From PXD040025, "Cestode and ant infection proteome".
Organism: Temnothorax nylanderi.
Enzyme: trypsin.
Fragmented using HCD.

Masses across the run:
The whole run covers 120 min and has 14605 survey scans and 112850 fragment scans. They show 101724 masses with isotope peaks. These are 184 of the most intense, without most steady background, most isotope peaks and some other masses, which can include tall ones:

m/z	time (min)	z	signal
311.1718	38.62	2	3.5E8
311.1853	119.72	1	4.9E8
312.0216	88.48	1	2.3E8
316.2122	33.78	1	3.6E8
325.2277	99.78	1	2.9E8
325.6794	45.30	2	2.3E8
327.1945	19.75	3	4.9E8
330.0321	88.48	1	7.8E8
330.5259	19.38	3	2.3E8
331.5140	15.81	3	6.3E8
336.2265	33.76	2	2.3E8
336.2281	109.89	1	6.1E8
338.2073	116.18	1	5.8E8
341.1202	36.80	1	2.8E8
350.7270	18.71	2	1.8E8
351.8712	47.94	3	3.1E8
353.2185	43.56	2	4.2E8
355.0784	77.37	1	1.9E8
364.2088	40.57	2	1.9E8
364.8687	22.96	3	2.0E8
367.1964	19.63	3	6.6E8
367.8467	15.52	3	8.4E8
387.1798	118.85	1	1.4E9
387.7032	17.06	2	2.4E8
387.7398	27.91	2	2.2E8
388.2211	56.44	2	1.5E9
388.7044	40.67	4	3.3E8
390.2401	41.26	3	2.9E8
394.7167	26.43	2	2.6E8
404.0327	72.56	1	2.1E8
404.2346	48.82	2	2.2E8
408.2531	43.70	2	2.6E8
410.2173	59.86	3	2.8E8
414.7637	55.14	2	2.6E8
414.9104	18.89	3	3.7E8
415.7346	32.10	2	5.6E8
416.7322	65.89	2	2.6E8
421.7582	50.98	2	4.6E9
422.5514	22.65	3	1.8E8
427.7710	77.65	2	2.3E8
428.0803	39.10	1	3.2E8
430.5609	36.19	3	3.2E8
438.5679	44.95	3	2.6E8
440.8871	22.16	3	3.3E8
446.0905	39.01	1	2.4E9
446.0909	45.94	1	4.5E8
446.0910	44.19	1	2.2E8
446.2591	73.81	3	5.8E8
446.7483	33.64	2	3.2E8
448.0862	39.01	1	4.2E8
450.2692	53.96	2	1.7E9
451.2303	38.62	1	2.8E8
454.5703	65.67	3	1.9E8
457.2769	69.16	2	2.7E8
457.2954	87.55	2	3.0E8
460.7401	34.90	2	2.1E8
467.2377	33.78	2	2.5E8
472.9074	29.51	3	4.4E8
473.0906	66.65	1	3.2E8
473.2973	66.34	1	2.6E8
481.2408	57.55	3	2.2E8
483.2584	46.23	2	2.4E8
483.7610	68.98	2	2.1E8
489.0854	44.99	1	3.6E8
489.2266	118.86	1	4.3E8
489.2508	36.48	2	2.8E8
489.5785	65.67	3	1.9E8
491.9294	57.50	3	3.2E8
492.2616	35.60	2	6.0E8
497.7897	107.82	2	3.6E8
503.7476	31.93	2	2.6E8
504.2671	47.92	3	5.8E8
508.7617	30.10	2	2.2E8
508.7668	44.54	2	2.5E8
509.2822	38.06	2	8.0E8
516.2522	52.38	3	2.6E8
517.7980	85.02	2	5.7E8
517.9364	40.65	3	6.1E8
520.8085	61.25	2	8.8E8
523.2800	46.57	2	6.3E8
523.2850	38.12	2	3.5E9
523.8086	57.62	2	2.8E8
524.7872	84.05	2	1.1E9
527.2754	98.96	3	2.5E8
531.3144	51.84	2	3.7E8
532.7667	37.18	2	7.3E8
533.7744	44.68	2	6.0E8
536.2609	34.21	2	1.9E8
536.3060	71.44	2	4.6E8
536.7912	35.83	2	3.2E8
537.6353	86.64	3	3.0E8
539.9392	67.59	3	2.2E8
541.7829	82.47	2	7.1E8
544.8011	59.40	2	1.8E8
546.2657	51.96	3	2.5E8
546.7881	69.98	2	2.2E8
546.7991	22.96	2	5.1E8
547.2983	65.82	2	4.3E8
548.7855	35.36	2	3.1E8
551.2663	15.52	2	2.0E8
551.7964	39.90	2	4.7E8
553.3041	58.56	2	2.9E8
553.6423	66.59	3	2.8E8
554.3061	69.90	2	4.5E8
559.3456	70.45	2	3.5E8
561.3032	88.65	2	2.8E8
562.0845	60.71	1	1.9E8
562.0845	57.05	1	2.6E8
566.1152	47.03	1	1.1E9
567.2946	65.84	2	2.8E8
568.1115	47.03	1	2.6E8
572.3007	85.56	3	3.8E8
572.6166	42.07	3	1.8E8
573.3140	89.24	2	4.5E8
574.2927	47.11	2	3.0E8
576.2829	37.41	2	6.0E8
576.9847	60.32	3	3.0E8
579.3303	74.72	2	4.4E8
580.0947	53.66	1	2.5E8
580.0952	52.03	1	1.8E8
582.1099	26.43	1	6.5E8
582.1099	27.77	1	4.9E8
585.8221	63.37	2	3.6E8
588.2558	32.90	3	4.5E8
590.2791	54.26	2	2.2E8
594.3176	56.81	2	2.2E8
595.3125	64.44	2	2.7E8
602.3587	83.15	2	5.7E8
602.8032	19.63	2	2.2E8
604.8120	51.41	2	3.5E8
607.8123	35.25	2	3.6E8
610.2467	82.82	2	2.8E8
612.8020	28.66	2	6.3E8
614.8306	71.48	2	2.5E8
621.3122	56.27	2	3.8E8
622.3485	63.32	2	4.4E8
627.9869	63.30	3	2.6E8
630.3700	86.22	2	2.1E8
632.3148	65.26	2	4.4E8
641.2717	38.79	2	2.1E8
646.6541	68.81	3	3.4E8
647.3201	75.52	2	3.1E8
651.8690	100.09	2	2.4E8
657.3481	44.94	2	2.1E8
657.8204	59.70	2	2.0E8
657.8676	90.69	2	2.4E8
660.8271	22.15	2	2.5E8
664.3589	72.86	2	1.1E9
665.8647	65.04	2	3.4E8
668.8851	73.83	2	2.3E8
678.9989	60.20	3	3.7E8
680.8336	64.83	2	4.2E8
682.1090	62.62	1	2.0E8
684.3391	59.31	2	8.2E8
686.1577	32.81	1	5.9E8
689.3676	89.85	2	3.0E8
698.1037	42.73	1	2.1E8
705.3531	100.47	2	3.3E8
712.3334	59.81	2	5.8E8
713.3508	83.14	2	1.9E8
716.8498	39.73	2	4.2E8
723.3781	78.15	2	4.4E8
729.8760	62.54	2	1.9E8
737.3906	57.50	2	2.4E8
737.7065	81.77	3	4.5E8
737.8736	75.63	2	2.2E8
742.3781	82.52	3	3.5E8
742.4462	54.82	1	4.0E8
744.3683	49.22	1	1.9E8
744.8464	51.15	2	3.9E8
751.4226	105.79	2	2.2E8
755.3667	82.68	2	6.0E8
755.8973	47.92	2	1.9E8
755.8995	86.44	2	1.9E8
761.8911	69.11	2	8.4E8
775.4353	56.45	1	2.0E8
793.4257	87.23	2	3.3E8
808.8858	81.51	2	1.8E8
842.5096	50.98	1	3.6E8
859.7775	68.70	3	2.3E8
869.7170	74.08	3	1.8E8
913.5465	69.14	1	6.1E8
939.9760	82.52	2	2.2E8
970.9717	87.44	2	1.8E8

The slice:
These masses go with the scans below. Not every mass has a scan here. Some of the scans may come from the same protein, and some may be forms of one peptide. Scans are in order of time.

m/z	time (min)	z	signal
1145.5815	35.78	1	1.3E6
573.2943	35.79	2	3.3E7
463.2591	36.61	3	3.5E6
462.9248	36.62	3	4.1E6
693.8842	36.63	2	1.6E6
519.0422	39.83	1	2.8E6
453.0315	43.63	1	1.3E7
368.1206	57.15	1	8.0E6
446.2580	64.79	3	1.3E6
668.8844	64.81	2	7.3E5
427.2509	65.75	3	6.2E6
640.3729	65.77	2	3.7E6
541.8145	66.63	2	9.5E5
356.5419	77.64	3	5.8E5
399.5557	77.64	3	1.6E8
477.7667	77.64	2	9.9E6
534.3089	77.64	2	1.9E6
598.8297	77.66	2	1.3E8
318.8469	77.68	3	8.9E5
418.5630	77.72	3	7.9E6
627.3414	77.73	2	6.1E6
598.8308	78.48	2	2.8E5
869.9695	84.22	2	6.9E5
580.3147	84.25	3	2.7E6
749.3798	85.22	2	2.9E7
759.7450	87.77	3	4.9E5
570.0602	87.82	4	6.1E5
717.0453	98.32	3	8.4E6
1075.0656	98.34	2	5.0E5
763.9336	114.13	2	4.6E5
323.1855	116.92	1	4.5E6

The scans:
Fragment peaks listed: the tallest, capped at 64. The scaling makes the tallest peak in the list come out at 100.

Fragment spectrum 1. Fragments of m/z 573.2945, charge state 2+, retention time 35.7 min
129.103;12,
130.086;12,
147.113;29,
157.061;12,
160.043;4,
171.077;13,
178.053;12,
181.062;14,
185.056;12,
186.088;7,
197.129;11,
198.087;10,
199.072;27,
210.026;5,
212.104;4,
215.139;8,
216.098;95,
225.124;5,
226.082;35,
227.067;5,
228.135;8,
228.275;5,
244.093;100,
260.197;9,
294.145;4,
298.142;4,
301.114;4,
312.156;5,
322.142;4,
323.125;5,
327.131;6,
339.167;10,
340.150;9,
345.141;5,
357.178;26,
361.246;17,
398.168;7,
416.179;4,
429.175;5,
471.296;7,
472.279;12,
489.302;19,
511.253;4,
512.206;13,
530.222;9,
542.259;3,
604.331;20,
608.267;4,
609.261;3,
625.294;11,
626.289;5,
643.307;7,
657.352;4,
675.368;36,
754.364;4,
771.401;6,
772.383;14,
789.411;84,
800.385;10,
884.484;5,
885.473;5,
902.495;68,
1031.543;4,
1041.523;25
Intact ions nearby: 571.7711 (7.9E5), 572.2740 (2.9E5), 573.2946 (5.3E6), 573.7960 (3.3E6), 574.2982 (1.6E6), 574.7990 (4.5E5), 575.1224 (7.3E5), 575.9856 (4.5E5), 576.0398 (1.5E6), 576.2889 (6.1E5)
Fragment ions: y1 +K 147.11 | y2 +I 260.20 | y3 +T 361.25 | y4 +Q 489.30 | y5 +D 604.33 | y6 +A 675.37 | y7 +N 789.41 | y8 +L 902.50 | y9 +E 1031.54 | b2 +NE 244.09 | b3 +L 357.18 | b5 +NA 542.26 | y1-H2O 129.10 | y1-NH3 130.09 | y4-H2O 471.30 | y4-NH3 472.28 | y6-H2O 657.35 | y7-H2O 771.40 | y7-NH3 772.38 | y8-H2O 884.48 | y8-NH3 885.47 | b2-H2O 226.08 | b2-NH3 227.07 | b3-H2O 339.17 | b3-NH3 340.15 | a2 216.10 | int(NA) 186.09 | int(TI-H2O) 197.13 | int(TI) 215.14 | int(LN) 228.14 | int(NAD) 301.11 | int(DQT-H2O) 327.13 | int(DQT) 345.14 | int(ADQT) 416.18 | int(NADQ) 429.18
Best candidate: NELNADQTIK
ID confidence: 99%

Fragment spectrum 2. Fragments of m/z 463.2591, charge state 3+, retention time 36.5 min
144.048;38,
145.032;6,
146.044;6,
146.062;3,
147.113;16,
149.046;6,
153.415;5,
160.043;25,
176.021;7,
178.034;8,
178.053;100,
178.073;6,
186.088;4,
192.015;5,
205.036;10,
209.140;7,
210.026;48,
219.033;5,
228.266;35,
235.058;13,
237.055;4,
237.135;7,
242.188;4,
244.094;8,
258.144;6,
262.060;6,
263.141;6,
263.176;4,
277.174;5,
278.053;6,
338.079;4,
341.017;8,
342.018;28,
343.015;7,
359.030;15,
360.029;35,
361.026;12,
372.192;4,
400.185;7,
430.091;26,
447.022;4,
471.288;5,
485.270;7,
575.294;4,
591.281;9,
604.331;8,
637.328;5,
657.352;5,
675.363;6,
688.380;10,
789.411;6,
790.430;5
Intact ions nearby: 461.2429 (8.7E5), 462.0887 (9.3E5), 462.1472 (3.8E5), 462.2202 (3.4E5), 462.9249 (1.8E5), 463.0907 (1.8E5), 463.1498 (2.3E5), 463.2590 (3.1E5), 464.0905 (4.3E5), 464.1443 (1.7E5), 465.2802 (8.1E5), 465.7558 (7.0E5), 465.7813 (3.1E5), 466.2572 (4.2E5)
Fragment ions: y1 +K 147.11 | y5 604.33 | y6 +A 675.36 | y7 +N 789.41 | y11 2+ 637.33 | b2 +LK 242.19 | b4 +NE 485.27 | y4-H2O 471.29 | y6-H2O 657.35
Best candidate: LKNELNADQTIK with an M+1 precursor
ID confidence: 90%

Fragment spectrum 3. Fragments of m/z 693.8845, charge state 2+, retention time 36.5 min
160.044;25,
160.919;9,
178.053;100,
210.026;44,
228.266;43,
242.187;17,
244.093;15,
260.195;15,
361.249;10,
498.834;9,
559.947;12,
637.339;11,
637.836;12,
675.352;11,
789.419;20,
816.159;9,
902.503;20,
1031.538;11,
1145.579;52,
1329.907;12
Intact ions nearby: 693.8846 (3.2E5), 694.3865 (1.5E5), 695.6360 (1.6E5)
Relative to scan 1, the neutral mass is about 241.18 Da heavier. Recurring here: scan 1's y2, y3, y7, y8 and y9.
Fragment ions: y2 +IK 260.20 | y3 +T 361.25 | y7 789.42 | y8 +L 902.50 | y9 +E 1031.54 | y10 +N 1145.58 | y11 2+ +K 637.34 | b2 +LK 242.19 | y11 2+ M+1 637.84
Best candidate: LKNELNADQTIK
ID confidence: 99%

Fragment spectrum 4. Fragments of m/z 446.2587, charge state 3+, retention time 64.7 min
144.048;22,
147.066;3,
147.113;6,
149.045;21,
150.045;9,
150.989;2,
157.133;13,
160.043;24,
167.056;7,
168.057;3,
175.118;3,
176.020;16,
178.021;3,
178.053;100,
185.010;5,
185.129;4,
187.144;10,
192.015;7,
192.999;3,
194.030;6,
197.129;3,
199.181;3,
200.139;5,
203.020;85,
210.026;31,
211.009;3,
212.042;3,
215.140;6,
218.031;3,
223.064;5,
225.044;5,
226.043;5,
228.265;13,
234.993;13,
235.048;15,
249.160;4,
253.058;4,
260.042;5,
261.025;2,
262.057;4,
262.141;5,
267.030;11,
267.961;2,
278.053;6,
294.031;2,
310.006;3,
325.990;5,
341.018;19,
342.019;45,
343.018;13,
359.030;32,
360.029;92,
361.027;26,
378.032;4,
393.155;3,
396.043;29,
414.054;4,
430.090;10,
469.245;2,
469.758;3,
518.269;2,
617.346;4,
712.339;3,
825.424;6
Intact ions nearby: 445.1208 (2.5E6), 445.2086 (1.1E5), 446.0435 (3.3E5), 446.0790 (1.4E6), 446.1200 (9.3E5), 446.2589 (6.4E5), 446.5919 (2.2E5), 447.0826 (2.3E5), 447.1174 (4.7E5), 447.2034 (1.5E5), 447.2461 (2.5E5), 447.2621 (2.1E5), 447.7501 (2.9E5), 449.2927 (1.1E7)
Fragment ions: y1 +K 147.11 | y5 712.34 | y6 +I 825.42 | y7 2+ +L 469.76 | b2 +AL 185.13 | a2 157.13
Best candidate: ALLTLINEH[Carbamidomethyl]QK
ID confidence: 35%

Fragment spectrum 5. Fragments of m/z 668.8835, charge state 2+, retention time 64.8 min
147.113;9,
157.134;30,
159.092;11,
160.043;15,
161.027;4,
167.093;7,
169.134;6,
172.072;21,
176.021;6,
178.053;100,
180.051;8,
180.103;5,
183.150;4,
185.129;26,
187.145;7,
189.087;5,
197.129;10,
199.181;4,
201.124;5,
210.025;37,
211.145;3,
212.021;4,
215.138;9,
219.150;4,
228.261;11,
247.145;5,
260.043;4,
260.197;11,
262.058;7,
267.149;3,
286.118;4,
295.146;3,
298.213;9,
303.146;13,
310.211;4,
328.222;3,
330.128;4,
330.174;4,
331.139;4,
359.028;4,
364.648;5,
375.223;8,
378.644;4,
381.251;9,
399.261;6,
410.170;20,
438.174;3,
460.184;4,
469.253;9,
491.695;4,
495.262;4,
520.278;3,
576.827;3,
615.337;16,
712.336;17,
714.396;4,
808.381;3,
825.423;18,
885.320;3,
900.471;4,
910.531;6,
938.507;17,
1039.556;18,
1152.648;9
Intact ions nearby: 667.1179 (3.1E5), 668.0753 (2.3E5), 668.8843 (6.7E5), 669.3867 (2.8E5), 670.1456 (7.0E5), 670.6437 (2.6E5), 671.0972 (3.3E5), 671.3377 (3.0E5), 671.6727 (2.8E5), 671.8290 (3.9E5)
Fragment ions: y1 +K 147.11 | y3 +H[Carbamidomethyl]Q 469.25 | y5 +NE 712.34 | y6 +I 825.42 | y7 +L 938.51 | y8 +T 1039.56 | y8 2+ 520.28 | y9 +L 1152.65 | y9 2+ 576.83 | b2 +AL 185.13 | b3 +L 298.21 | b4 +T 399.26 | b4-H2O 381.25 | a2 157.13 | int(LLT-H2O) 310.21 | int(LLT) 328.22 | int(NEH[Carbamidomethyl]) 438.17
Best candidate: ALLTLINEH[Carbamidomethyl]QK
ID confidence: 70%

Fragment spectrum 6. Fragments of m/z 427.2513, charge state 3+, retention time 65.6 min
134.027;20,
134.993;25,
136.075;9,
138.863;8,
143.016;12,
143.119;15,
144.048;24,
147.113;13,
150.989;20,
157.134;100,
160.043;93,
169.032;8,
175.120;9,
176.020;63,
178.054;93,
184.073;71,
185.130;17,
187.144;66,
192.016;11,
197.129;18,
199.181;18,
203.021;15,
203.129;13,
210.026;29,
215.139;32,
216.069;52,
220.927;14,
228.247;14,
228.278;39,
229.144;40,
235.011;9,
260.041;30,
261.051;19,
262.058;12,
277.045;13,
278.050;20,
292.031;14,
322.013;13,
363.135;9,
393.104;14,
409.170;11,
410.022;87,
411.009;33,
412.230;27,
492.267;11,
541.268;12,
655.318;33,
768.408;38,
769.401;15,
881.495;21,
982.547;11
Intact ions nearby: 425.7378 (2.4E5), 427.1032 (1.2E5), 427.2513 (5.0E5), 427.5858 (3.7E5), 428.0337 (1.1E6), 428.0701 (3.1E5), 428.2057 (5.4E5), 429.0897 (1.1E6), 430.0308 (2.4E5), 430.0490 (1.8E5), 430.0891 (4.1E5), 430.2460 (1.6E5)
Fragment ions: y1 +K 147.11 | y3 +HQ 412.23 | y4 +E 541.27 | y5 +N 655.32 | y6 +I 768.41 | y7 +L 881.50 | y8 +T 982.55 | b2 +AL 185.13 | a2 157.13
Best candidate: ALLTLINEHQK
ID confidence: 99%

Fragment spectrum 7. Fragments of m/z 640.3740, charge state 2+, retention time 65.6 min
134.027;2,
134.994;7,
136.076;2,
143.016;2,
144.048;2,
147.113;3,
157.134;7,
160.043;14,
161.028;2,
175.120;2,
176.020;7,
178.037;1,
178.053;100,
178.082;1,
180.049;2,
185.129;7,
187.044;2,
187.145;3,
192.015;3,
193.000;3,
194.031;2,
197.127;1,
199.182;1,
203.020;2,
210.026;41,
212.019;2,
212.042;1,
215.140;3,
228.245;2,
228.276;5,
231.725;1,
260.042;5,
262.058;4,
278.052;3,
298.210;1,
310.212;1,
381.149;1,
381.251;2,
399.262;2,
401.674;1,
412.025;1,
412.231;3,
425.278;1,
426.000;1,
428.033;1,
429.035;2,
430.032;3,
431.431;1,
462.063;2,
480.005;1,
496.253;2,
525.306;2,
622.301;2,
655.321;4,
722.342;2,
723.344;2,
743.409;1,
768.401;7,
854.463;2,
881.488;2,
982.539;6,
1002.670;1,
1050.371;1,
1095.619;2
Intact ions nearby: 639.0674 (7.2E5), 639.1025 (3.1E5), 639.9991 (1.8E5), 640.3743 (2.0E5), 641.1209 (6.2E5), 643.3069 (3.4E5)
Same neutral mass as scan 6, in a different charge state and at about the same time. Recurring here: scan 6's b2, y1, y3, y5, y6, y7 and y8.
Fragment ions: y1 +K 147.11 | y3 +HQ 412.23 | y5 +NE 655.32 | y6 +I 768.40 | y7 +L 881.49 | y8 +T 982.54 | y9 +L 1095.62 | b2 +AL 185.13 | b3 +L 298.21 | b4 +T 399.26 | b4-H2O 381.25 | a2 157.13
Best candidate: ALLTLINEHQK
ID confidence: 90%

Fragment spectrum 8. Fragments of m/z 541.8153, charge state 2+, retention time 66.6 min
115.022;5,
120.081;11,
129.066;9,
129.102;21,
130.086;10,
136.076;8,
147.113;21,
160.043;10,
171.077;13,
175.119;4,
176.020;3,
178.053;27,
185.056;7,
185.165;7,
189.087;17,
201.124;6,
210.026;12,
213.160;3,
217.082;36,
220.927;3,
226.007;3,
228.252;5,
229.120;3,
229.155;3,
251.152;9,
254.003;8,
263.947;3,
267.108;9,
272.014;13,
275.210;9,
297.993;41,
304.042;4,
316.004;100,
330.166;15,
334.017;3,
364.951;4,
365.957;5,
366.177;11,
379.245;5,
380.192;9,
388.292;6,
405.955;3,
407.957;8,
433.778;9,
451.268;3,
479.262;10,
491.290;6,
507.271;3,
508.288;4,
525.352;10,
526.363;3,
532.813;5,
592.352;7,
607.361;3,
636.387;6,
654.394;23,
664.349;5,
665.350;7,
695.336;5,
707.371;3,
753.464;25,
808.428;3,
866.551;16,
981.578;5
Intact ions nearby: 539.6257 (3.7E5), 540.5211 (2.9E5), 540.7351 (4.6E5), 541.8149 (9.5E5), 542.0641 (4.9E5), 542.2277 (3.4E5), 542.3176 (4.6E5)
Fragment ions: y1 +K 147.11 | y2 +K 275.21 | y3 +L 388.29 | y4 +H 525.35 | y5 +E 654.39 | y6 +V 753.46 | y7 +L 866.55 | y7 2+ 433.78 | y8 +D 981.58 | y8 2+ 491.29 | b2 +TD 217.08 | b3 +L 330.17 | b6 +VEH 695.34 | b7 +L 808.43 | y1-H2O 129.10 | y1-NH3 130.09 | y5-H2O 636.39 | a2 189.09 | p-H2O 2+ 532.81 | int(VEH) 366.18 | int(HLK) 379.25 | int(EHL) 380.19 | int(LVEH) 479.26 | int(EHLK) 508.29
Best candidate: TDLVEHLKK
ID confidence: 99%

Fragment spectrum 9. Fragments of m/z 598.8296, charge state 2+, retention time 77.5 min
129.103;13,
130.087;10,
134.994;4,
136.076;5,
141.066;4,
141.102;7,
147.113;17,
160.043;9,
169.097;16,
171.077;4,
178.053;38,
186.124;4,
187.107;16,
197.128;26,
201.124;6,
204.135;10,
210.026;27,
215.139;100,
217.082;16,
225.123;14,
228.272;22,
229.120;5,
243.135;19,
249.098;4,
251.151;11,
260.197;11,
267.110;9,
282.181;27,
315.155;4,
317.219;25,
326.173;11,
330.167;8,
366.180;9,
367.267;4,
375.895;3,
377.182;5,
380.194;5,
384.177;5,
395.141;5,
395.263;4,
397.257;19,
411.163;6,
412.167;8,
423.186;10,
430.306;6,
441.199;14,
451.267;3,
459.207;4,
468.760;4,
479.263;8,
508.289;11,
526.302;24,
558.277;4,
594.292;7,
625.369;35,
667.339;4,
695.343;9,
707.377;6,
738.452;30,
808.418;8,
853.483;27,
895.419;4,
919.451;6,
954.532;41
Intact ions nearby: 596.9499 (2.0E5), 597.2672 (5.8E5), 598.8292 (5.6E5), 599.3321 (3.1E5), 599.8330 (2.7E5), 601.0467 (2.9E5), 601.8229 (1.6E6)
Fragment ions: y1 +K 147.11 | y2 +L 260.20 | y3 +H 397.26 | y4 +E 526.30 | y5 +V 625.37 | y6 +L 738.45 | y7 +D 853.48 | y8 +T 954.53 | b2 +EL 243.14 | b4 +TD 459.21 | y1-H2O 129.10 | y1-NH3 130.09 | y4-H2O 508.29 | y8-H2O 2+ 468.76 | b2-H2O 225.12 | b3-H2O 326.17 | b4-H2O 441.20 | b8-H2O 919.45 | a2 215.14 | int(DL-CO) 201.12 | int(TD) 217.08 | int(DL) 229.12 | int(EH-H2O) 249.10 | int(HL) 251.15 | int(EH) 267.11 | int(LTD) 330.17 | int(VEH) 366.18 | int(EHL) 380.19 | int(LVEH) 479.26
Best candidate: ELTDLVEHLK
ID confidence: 99%

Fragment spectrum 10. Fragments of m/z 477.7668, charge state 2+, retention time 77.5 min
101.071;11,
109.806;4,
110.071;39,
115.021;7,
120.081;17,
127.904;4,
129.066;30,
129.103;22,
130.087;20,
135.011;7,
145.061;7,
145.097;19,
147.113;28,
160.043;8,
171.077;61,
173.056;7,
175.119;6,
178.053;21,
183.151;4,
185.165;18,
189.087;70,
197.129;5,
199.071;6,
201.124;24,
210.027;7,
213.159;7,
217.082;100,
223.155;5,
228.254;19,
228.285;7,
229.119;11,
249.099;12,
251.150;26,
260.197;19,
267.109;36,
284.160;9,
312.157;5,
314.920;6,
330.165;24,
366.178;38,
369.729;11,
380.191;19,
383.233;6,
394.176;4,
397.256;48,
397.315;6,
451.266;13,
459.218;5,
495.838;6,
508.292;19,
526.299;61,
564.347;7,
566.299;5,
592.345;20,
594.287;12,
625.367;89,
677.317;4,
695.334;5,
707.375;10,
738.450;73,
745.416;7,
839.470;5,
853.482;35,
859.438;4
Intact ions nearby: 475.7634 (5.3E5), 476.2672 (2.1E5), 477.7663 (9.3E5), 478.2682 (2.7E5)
Relative to scan 8, the neutral mass is about 128.10 Da lighter. The peaks in common include scan 8's b2, b3, b6 and y1. Shifted by that mass: scan 8's y3 to 260.20 (y2 here), y4 to 397.26 (y3 here), y5 to 526.30 (y4 here), y6 to 625.37 (y5 here), y7 to 738.45 (y6 here).
Fragment ions: y1 +K 147.11 | y2 +L 260.20 | y3 +H 397.26 | y4 +E 526.30 | y5 +V 625.37 | y6 +L 738.45 | y6 2+ 369.73 | y7 +D 853.48 | b2 +TD 217.08 | b3 +L 330.17 | b6 +VEH 695.33 | y1-H2O 129.10 | y1-NH3 130.09 | y4-H2O 508.29 | b2-H2O 199.07 | b3-H2O 312.16 | a2 189.09 | int(LV-CO) 185.17 | int(DL-CO) 201.12 | int(LV) 213.16 | int(HL-CO) 223.16 | int(DL) 229.12 | int(EH-H2O) 249.10 | int(HL) 251.15 | int(EH) 267.11 | int(VEH) 366.18 | int(EHL) 380.19 | imm. H 110.07
Best candidate: TDLVEHLK
ID confidence: 99%

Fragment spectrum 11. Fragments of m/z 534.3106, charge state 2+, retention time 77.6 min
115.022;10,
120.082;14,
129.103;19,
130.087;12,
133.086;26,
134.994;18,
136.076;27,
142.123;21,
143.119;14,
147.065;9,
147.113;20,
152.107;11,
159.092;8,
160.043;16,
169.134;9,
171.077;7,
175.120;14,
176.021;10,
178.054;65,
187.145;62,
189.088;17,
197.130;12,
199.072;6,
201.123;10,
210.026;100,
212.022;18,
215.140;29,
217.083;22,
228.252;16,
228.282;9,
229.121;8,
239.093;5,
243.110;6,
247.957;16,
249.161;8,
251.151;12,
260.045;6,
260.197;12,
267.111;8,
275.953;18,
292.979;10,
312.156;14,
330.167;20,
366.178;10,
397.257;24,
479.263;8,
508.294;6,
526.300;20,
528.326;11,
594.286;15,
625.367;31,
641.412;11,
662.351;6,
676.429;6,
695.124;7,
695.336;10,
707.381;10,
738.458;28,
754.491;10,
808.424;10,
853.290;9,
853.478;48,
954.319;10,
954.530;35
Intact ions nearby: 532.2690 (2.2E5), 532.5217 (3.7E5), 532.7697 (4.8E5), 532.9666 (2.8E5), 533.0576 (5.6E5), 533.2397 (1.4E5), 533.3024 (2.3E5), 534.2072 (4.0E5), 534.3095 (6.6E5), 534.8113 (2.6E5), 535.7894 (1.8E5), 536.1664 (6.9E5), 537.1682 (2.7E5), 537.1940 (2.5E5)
Compared with scan 10, the neutral mass is about 113.09 Da heavier. The two peak together, so the shorter may have broken off the longer in the ion source. The peaks in common include that scan's y1, y2, y3, y4, y5, y6 and y7. Moved by the same mass: that scan's b2 to 330.17 (b3 here), b6 to 808.42 (b7 here).
Fragment ions: y1 +K 147.11 | y2 +L 260.20 | y3 +H 397.26 | y4 +E 526.30 | y5 +V 625.37 | y6 +L 738.46 | y7 +D 853.48 | y8 +T 954.53 | b2 +LT 215.14 | b3 +D 330.17 | b7 808.42 | y1-H2O 129.10 | y1-NH3 130.09 | y4-H2O 508.29 | b2-H2O 197.13 | b3-H2O 312.16 | a2 187.15 | int(VEH) 366.18 | int(LVEH) 479.26
Best candidate: LTDLVEHLK
ID confidence: 99%

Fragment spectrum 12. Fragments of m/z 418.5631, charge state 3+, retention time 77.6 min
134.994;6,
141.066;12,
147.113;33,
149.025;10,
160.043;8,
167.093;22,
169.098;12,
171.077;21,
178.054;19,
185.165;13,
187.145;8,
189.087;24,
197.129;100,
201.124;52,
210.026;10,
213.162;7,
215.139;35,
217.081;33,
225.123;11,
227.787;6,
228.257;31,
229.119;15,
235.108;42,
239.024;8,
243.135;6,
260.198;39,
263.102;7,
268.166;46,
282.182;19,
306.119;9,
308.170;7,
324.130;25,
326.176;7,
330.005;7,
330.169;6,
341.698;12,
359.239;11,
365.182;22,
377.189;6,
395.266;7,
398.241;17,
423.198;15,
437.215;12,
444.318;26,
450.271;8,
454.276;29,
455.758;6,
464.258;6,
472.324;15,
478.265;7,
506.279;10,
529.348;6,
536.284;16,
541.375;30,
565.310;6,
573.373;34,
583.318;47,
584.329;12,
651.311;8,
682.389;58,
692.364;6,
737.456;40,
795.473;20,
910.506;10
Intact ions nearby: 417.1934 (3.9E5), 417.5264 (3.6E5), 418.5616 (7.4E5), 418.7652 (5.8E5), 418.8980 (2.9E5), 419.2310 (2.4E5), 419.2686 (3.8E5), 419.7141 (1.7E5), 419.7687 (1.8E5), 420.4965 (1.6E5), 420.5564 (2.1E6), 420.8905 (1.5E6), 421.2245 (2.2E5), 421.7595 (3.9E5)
Relative to scan 9, the neutral mass is about 57.02 Da heavier. Recurring here: scan 9's b2, y1 and y2. Shifted by that mass: that scan's y3 to 454.28, y4 to 583.32, y5 to 682.39, y6 to 795.47, y7 to 910.51.
Fragment ions: y1 +K 147.11 | y2 +L 260.20 | y3 +H[Carbamidomethyl] 454.28 | y4 +E 583.32 | y5 +V 682.39 | y5 2+ 341.70 | y6 +L 795.47 | y6 2+ 398.24 | y7 +D 910.51 | y7 2+ 455.76 | y8 2+ +T 506.28 | b2 +EL 243.14 | y4-H2O 565.31 | b2-H2O 225.12 | b3-H2O 326.18 | a2 215.14 | int(LTD) 330.17 | int(VEH[Carbamidomethyl]) 423.20 | int(EH[Carbamidomethyl]L) 437.22 | int(LVEH[Carbamidomethyl]) 536.28
Best candidate: ELTDLVEH[Carbamidomethyl]LK
ID confidence: 90%

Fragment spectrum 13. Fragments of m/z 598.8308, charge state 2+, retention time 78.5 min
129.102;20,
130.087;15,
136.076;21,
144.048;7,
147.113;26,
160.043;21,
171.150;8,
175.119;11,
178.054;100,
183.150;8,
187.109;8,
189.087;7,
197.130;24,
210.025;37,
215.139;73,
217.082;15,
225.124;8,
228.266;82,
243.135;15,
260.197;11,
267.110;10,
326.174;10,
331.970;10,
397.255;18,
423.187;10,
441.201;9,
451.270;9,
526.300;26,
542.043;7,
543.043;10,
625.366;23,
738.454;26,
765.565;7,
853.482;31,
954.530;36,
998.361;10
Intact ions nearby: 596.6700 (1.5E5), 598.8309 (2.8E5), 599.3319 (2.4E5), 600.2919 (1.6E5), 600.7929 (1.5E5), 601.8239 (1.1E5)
The same precursor as scan 9. Recurring here: that scan's y1, y2, y3, y4, y5, y6, y7 and y8.
Fragment ions: y1 +K 147.11 | y2 +L 260.20 | y3 +H 397.26 | y4 +E 526.30 | y5 +V 625.37 | y6 +L 738.45 | y7 +D 853.48 | y8 +T 954.53 | b2 +EL 243.14 | y1-H2O 129.10 | y1-NH3 130.09 | b2-H2O 225.12 | b3-H2O 326.17 | b4-H2O 441.20 | a2 215.14 | int(TD-CO) 189.09 | int(TD) 217.08 | int(EH) 267.11
Best candidate: ELTDLVEHLK
ID confidence: 99%

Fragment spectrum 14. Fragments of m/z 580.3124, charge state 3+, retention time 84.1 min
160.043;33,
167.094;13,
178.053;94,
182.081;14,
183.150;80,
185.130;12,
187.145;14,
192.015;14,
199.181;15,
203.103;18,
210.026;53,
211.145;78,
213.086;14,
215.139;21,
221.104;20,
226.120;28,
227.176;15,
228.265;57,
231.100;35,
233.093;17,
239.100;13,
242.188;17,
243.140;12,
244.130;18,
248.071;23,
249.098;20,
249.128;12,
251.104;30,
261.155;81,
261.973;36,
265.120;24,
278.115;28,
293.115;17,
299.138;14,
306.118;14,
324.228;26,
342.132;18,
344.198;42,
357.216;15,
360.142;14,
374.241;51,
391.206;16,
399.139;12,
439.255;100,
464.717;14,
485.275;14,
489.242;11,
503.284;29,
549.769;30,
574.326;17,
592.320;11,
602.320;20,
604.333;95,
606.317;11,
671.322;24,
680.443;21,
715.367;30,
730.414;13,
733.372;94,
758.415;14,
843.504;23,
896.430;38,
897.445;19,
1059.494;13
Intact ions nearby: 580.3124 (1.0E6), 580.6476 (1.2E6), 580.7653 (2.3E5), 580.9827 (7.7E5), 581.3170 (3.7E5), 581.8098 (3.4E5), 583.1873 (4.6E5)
Fragment ions: y2 +NK 261.16 | y3 +L 374.24 | y4 +E 503.28 | y5 +T 604.33 | y6 +E 733.37 | y7 +Y 896.43 | y8 +Y 1059.49 | b2 +LK 242.19 | b6 680.44 | b7 +Y 843.50 | y2-NH3 244.13 | y3-NH3 357.22 | y4-H2O 485.28 | y4-H2O 2+ 243.14 | y6-H2O 715.37 | int(PLL) 324.23 | int(ETE-H2O) 342.13 | int(ETE) 360.14 | int(PLLD) 439.26 | int(PLLDY) 602.32
Best candidate: LKPLLDYYETELNK
ID confidence: 99%

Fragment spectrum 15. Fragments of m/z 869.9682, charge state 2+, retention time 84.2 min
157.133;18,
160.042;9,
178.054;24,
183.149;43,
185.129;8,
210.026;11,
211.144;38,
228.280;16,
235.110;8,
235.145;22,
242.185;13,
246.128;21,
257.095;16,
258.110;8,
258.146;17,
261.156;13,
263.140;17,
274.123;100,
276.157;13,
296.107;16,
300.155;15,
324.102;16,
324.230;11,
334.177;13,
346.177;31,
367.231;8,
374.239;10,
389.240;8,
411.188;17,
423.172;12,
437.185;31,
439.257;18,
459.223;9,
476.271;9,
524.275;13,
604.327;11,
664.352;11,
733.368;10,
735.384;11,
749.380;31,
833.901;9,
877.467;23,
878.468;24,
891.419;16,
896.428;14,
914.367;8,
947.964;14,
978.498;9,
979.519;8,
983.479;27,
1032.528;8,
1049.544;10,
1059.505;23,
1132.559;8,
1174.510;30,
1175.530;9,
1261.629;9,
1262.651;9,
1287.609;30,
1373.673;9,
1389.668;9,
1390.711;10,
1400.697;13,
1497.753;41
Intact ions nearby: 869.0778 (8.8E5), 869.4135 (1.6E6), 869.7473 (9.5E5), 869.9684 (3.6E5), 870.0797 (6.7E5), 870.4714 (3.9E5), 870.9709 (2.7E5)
The same neutral mass as scan 14, at another charge and at about the same time. Recurring here: scan 14's b2, y2, y3, y5, y6, y7 and y8.
Fragment ions: y2 +NK 261.16 | y3 +L 374.24 | y5 +TE 604.33 | y6 +E 733.37 | y7 +Y 896.43 | y8 +Y 1059.51 | y9 +D 1174.51 | y10 +L 1287.61 | y11 +L 1400.70 | y12 +P 1497.75 | y12 2+ 749.38 | b2 +LK 242.19 | int(PLL) 324.23 | int(PLLD) 439.26
Best candidate: LKPLLDYYETELNK
ID confidence: 99%

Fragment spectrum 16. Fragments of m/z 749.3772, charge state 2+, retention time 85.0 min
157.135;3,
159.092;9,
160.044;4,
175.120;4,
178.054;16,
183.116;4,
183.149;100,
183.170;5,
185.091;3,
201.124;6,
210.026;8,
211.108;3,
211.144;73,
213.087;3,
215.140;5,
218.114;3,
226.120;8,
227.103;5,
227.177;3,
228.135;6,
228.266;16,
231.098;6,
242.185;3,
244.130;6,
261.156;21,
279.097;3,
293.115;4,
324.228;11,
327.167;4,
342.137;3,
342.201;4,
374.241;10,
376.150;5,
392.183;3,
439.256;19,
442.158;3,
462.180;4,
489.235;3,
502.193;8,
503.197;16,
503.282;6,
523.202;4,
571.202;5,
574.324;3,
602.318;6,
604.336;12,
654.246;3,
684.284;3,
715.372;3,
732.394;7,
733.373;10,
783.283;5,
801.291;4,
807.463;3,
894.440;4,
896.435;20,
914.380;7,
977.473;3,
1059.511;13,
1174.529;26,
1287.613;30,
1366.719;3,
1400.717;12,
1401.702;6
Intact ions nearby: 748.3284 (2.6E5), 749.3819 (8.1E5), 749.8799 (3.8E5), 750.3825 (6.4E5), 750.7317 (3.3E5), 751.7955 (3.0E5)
Relative to scan 14, this peptide measures about 241.18 Da lighter. The peaks in common include scan 14's y2, y3, y4, y5, y6, y7 and y8. Moved by the same mass: scan 14's b6 to 439.26 (b4 here), b7 to 602.32 (b5 here).
Fragment ions: y2 +NK 261.16 | y3 +L 374.24 | y4 +E 503.28 | y5 +T 604.34 | y6 +E 733.37 | y7 +Y 896.44 | y8 +Y 1059.51 | y9 +D 1174.53 | y10 +L 1287.61 | y11 +L 1400.72 | b2 +PL 211.14 | b3 +L 324.23 | b4 +D 439.26 | b5 +Y 602.32 | y2-NH3 244.13 | y6-H2O 715.37 | b8-H2O 977.47 | a2 183.15 | a5 574.32 | int(ET-H2O) 213.09 | int(LL) 227.18 | int(LN) 228.14 | int(ET) 231.10 | int(DY) 279.10 | int(YE) 293.12 | int(LLD) 342.20 | int(LDY) 392.18 | int(DYY) 442.16 | int(YETE) 523.20 | int(DYYE) 571.20
Best candidate: PLLDYYETELNK
ID confidence: 99%

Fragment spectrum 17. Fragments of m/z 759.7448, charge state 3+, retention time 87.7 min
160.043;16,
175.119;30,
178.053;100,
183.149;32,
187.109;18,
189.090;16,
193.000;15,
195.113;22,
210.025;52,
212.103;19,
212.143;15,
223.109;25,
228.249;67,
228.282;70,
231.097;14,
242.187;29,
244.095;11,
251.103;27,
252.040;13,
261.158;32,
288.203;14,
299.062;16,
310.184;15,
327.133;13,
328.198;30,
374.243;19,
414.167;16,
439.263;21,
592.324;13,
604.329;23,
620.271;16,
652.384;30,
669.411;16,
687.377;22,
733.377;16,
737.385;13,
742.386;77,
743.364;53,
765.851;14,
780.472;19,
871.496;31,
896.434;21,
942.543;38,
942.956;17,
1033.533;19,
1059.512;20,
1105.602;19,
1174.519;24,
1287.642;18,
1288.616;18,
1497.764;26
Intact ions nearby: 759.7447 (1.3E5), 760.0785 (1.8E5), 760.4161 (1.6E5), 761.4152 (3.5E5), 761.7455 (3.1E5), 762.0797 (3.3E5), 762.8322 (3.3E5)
Relative to scan 15, the neutral mass is about 538.29 Da heavier. Shared peaks include scan 15's y2, y3, y5, y6, y7, y8, y9 and y12. Moved by the same mass: that scan's b2 to 780.47 (b7 here).
Fragment ions: y2 +NK 261.16 | y3 +L 374.24 | y5 +TE 604.33 | y6 +E 733.38 | y7 +Y 896.43 | y8 +Y 1059.51 | y9 +D 1174.52 | y12 +PLL 1497.76 | b3 +KAQ 328.20 | b6 +PNL 652.38 | b7 +K 780.47 | b8 2+ +P 439.26 | b3-H2O 310.18
Best candidate: KAQPNLKPLLDYYETELNK
ID confidence: 99%

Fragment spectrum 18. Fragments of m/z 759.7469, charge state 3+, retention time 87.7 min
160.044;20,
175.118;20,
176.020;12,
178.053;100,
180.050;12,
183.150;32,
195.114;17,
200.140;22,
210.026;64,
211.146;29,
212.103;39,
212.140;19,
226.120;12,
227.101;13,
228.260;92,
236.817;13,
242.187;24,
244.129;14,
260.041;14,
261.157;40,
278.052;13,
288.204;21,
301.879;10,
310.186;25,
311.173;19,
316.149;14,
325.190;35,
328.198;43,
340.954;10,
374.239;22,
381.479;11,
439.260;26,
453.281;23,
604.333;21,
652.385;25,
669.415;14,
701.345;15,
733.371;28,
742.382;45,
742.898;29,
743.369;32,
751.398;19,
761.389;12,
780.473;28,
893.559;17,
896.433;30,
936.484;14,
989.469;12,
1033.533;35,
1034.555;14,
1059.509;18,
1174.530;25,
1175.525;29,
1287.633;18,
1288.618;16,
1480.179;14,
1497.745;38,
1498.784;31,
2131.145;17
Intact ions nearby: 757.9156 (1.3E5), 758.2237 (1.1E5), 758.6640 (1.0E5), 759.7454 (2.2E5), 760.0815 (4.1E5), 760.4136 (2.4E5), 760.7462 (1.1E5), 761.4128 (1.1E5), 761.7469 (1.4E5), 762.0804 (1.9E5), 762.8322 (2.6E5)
Same precursor as scan 17 and at about the same time. Shared peaks include that scan's y2, y3, y5, y6, y7, y8, y9 and y12.
Fragment ions: y2 +NK 261.16 | y3 +L 374.24 | y5 +TE 604.33 | y6 +E 733.37 | y7 +Y 896.43 | y8 +Y 1059.51 | y9 +D 1174.53 | y10 +L 1287.63 | y12 +PL 1497.75 | b2 +KA 200.14 | b3 +Q 328.20 | b6 +PNL 652.39 | b7 +K 780.47 | b8 2+ +P 439.26 | b18 2131.15 | y2-NH3 244.13 | b3-H2O 310.19 | b3-NH3 311.17 | int(PNL) 325.19 | int(PNLK) 453.28 | y9 M+1 1175.53
Best candidate: KAQPNLKPLLDYYETELNK
ID confidence: 99%

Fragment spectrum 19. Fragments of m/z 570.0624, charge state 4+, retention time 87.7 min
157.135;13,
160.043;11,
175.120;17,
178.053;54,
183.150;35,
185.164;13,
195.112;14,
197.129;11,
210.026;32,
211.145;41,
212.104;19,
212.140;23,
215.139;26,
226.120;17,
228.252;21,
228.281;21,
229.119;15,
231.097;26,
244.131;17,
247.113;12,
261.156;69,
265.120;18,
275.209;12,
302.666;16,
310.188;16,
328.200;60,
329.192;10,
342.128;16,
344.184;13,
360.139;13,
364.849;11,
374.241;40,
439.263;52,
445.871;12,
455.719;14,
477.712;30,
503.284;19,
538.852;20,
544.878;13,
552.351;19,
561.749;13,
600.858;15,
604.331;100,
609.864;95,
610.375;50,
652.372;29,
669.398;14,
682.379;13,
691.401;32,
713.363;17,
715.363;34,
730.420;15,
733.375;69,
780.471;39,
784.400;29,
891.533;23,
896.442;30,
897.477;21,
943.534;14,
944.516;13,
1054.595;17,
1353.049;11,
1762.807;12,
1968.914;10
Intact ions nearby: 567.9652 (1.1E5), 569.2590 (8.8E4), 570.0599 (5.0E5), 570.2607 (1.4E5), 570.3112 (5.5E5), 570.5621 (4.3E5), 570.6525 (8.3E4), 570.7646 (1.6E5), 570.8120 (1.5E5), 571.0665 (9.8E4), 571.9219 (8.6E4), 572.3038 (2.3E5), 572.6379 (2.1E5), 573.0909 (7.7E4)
Same neutral mass as scan 18, in a different charge state and at about the same time. Shared peaks include scan 18's b6, b7, b8 2+, y2, y3, y5, y6 and y7.
Fragment ions: y2 +NK 261.16 | y3 +L 374.24 | y4 +E 503.28 | y5 +T 604.33 | y5 2+ 302.67 | y6 +E 733.38 | y7 +Y 896.44 | b3 +KAQ 328.20 | b6 +PNL 652.37 | b7 +K 780.47 | b8 2+ +P 439.26 | b10 2+ +LL 552.35 | b11 2+ +D 609.86 | b12 2+ +Y 691.40 | y2-NH3 244.13 | y6-H2O 715.36 | b3-H2O 310.19 | b11-H2O 2+ 600.86 | b12-H2O 2+ 682.38 | int(PL-CO) 183.15 | int(PL) 211.15 | int(PN) 212.10 | int(QP) 226.12 | int(LD) 229.12 | int(ET) 231.10 | int(ETE-H2O) 342.13 | int(TEL) 344.18 | int(ETE) 360.14
Best candidate: KAQPNLKPLLDYYETELNK
ID confidence: 99%

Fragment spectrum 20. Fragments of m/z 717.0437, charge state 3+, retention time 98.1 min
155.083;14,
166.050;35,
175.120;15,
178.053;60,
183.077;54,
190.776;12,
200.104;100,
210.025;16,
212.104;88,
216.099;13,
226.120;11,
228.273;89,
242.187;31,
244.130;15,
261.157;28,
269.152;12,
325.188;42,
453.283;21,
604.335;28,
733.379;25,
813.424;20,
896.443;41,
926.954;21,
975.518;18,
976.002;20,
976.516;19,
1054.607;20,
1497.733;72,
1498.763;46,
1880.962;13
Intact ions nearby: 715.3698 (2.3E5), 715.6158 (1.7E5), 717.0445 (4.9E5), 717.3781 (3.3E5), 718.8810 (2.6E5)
Compared with scan 17, this peptide measures about 128.10 Da lighter. Shared peaks include that scan's y2, y5, y6, y7 and y12.
Fragment ions: y2 +NK 261.16 | y5 +TEL 604.34 | y6 +E 733.38 | y7 +Y 896.44 | y12 1497.73 | y13 2+ +K 813.42 | y16 2+ +PNL 975.52 | b2 +AQ 200.10 | y2-NH3 244.13 | b2-NH3 183.08 | int(PN) 212.10 | int(QP) 226.12 | int(LK) 242.19 | int(PNL) 325.19 | int(PNLK) 453.28
Best candidate: AQPNLKPLLDYYETELNK
ID confidence: 90%

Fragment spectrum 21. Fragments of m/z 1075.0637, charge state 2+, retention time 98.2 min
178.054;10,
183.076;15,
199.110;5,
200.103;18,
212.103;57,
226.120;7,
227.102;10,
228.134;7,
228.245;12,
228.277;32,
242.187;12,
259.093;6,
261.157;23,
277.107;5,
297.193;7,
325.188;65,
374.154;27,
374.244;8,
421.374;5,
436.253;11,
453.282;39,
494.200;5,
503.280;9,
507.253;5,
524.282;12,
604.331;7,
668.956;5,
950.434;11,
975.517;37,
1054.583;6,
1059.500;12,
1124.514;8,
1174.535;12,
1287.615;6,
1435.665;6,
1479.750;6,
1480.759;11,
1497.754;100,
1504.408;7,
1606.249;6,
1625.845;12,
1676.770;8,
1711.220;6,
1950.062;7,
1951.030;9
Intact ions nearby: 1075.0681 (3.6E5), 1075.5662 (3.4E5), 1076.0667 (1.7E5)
Same neutral mass as scan 20, in a different charge state and at about the same time. Recurring here: that scan's b2, y2, y5, y12 and y16 2+.
Fragment ions: y2 +NK 261.16 | y3 +L 374.24 | y4 +E 503.28 | y5 +T 604.33 | y8 +YYE 1059.50 | y9 +D 1174.54 | y10 +L 1287.62 | y12 +PL 1497.75 | y13 +K 1625.85 | y16 2+ +PNL 975.52 | b2 +AQ 200.10 | b5 +PNL 524.28 | y12-H2O 1479.75 | b2-NH3 183.08 | b5-NH3 507.25 | int(PN) 212.10 | int(QP) 226.12 | int(NL) 228.13 | int(LK) 242.19 | int(PNL) 325.19 | int(PNLK) 453.28 | y12-H2O M+1 1480.76
Best candidate: AQPNLKPLLDYYETELNK
ID confidence: 99%

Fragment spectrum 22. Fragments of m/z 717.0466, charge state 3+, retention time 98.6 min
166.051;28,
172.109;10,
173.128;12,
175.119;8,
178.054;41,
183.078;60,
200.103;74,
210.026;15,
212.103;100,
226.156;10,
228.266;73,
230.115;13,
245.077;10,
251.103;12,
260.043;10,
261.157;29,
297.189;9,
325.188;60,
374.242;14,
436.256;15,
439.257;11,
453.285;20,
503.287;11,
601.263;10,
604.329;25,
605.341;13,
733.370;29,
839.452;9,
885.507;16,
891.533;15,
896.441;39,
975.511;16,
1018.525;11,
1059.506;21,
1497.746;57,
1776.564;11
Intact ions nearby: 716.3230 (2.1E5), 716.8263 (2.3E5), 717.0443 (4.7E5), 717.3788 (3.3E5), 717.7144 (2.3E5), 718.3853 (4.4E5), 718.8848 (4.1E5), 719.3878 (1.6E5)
The same neutral mass as scan 21, in a different charge state and at about the same time. Recurring here: scan 21's b2, y2, y3, y4, y5, y8, y12 and y16 2+.
Fragment ions: y2 +NK 261.16 | y3 +L 374.24 | y4 +E 503.29 | y5 +T 604.33 | y6 +E 733.37 | y7 +Y 896.44 | y8 +Y 1059.51 | y12 1497.75 | y16 2+ 975.51 | b2 +AQ 200.10 | b2-NH3 183.08 | a2 172.11 | int(PN) 212.10 | int(KP) 226.16 | int(PNL) 325.19 | int(PLLD) 439.26 | int(PNLK) 453.29
Best candidate: AQPNLKPLLDYYETELNK
ID confidence: 99%

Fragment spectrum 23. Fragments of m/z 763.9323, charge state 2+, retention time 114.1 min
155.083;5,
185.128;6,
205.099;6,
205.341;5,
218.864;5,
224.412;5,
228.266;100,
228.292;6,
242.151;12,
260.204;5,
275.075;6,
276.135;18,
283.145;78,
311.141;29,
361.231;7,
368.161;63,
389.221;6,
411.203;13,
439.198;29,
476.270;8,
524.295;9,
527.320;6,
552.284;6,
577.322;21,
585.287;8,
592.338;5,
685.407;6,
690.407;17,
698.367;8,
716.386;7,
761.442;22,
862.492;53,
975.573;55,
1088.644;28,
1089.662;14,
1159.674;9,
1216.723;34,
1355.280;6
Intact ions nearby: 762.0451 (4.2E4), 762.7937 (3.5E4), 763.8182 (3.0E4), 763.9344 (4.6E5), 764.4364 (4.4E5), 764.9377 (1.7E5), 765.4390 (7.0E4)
Fragment ions: y4 476.27 | y5 +T 577.32 | y6 +I 690.41 | y7 +A 761.44 | y8 +T 862.49 | y9 +I 975.57 | y12 +GAI 1216.72 | b2 +YF 311.14 | b3 +G 368.16 | b4 +A 439.20 | b5 +I 552.28 | a2 283.15 | a4 411.20 | int(AI) 185.13 | int(FG) 205.10 | int(GAI) 242.15 | int(FGA) 276.14 | int(FGAI) 389.22
Best candidate: YFGAIITAITDTIK
ID confidence: 90%

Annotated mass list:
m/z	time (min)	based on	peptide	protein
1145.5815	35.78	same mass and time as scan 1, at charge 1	NELNADQTIK	Apolipophorins (A0A4S2KSG0)
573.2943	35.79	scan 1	NELNADQTIK	Apolipophorins (A0A4S2KSG0)
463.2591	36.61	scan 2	LKNELNADQTIK with an M+1 precursor	Apolipophorins (A0A4S2KSG0)
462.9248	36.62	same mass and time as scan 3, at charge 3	LKNELNADQTIK	Apolipophorins (A0A4S2KSG0)
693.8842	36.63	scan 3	LKNELNADQTIK	Apolipophorins (A0A4S2KSG0)
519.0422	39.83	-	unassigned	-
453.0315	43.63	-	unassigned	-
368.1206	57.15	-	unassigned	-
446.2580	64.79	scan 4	ALLTLINEH[Carbamidomethyl]QK (only a guess)	Apolipophorins (A0A4S2KSG0), if the peptide is right
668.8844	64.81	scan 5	ALLTLINEH[Carbamidomethyl]QK (uncertain)	Apolipophorins (A0A4S2KSG0), if the peptide is right
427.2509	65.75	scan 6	ALLTLINEHQK	Apolipophorins (A0A4S2KSG0)
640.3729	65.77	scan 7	ALLTLINEHQK	Apolipophorins (A0A4S2KSG0)
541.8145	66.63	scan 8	TDLVEHLKK	Apolipophorins (A0A4S2KSG0)
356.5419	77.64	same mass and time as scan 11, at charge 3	LTDLVEHLK	Apolipophorins (A0A4S2KSG0)
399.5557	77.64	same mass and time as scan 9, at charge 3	ELTDLVEHLK	Apolipophorins (A0A4S2KSG0)
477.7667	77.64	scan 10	TDLVEHLK	Apolipophorins (A0A4S2KSG0)
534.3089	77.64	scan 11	LTDLVEHLK	Apolipophorins (A0A4S2KSG0)
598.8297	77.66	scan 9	ELTDLVEHLK	Apolipophorins (A0A4S2KSG0)
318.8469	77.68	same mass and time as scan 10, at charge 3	TDLVEHLK	Apolipophorins (A0A4S2KSG0)
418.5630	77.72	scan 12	ELTDLVEH[Carbamidomethyl]LK	Apolipophorins (A0A4S2KSG0)
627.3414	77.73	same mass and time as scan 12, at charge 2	ELTDLVEH[Carbamidomethyl]LK	Apolipophorins (A0A4S2KSG0)
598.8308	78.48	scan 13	ELTDLVEHLK	Apolipophorins (A0A4S2KSG0)
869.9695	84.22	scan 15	LKPLLDYYETELNK	Apolipophorins (A0A4S2KSG0)
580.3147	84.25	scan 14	LKPLLDYYETELNK	Apolipophorins (A0A4S2KSG0)
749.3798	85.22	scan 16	PLLDYYETELNK	Apolipophorins (A0A4S2KSG0)
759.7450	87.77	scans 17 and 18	KAQPNLKPLLDYYETELNK	Apolipophorins (A0A4S2KSG0)
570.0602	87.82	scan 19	KAQPNLKPLLDYYETELNK	Apolipophorins (A0A4S2KSG0)
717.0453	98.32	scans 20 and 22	AQPNLKPLLDYYETELNK	Apolipophorins (A0A4S2KSG0)
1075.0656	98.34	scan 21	AQPNLKPLLDYYETELNK	Apolipophorins (A0A4S2KSG0)
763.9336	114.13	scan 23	YFGAIITAITDTIK	Apolipophorins (A0A4S2KSG0)
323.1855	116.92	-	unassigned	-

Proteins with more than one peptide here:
- Scans 1, 2, 3, 6, 7, 8, 9, 10, 11, 12, 13, 14, 15, 16, 17, 18, 19, 20, 21, 22 and 23: 12 peptides of Apolipophorins (DBV15_00558, A0A4S2KSG0, Temnothorax longispinosus). These scans cover residues 2528-2568, 2577-2590 and 2649-2659 of its 3437 residues. Scans 4 and 5 may belong here too.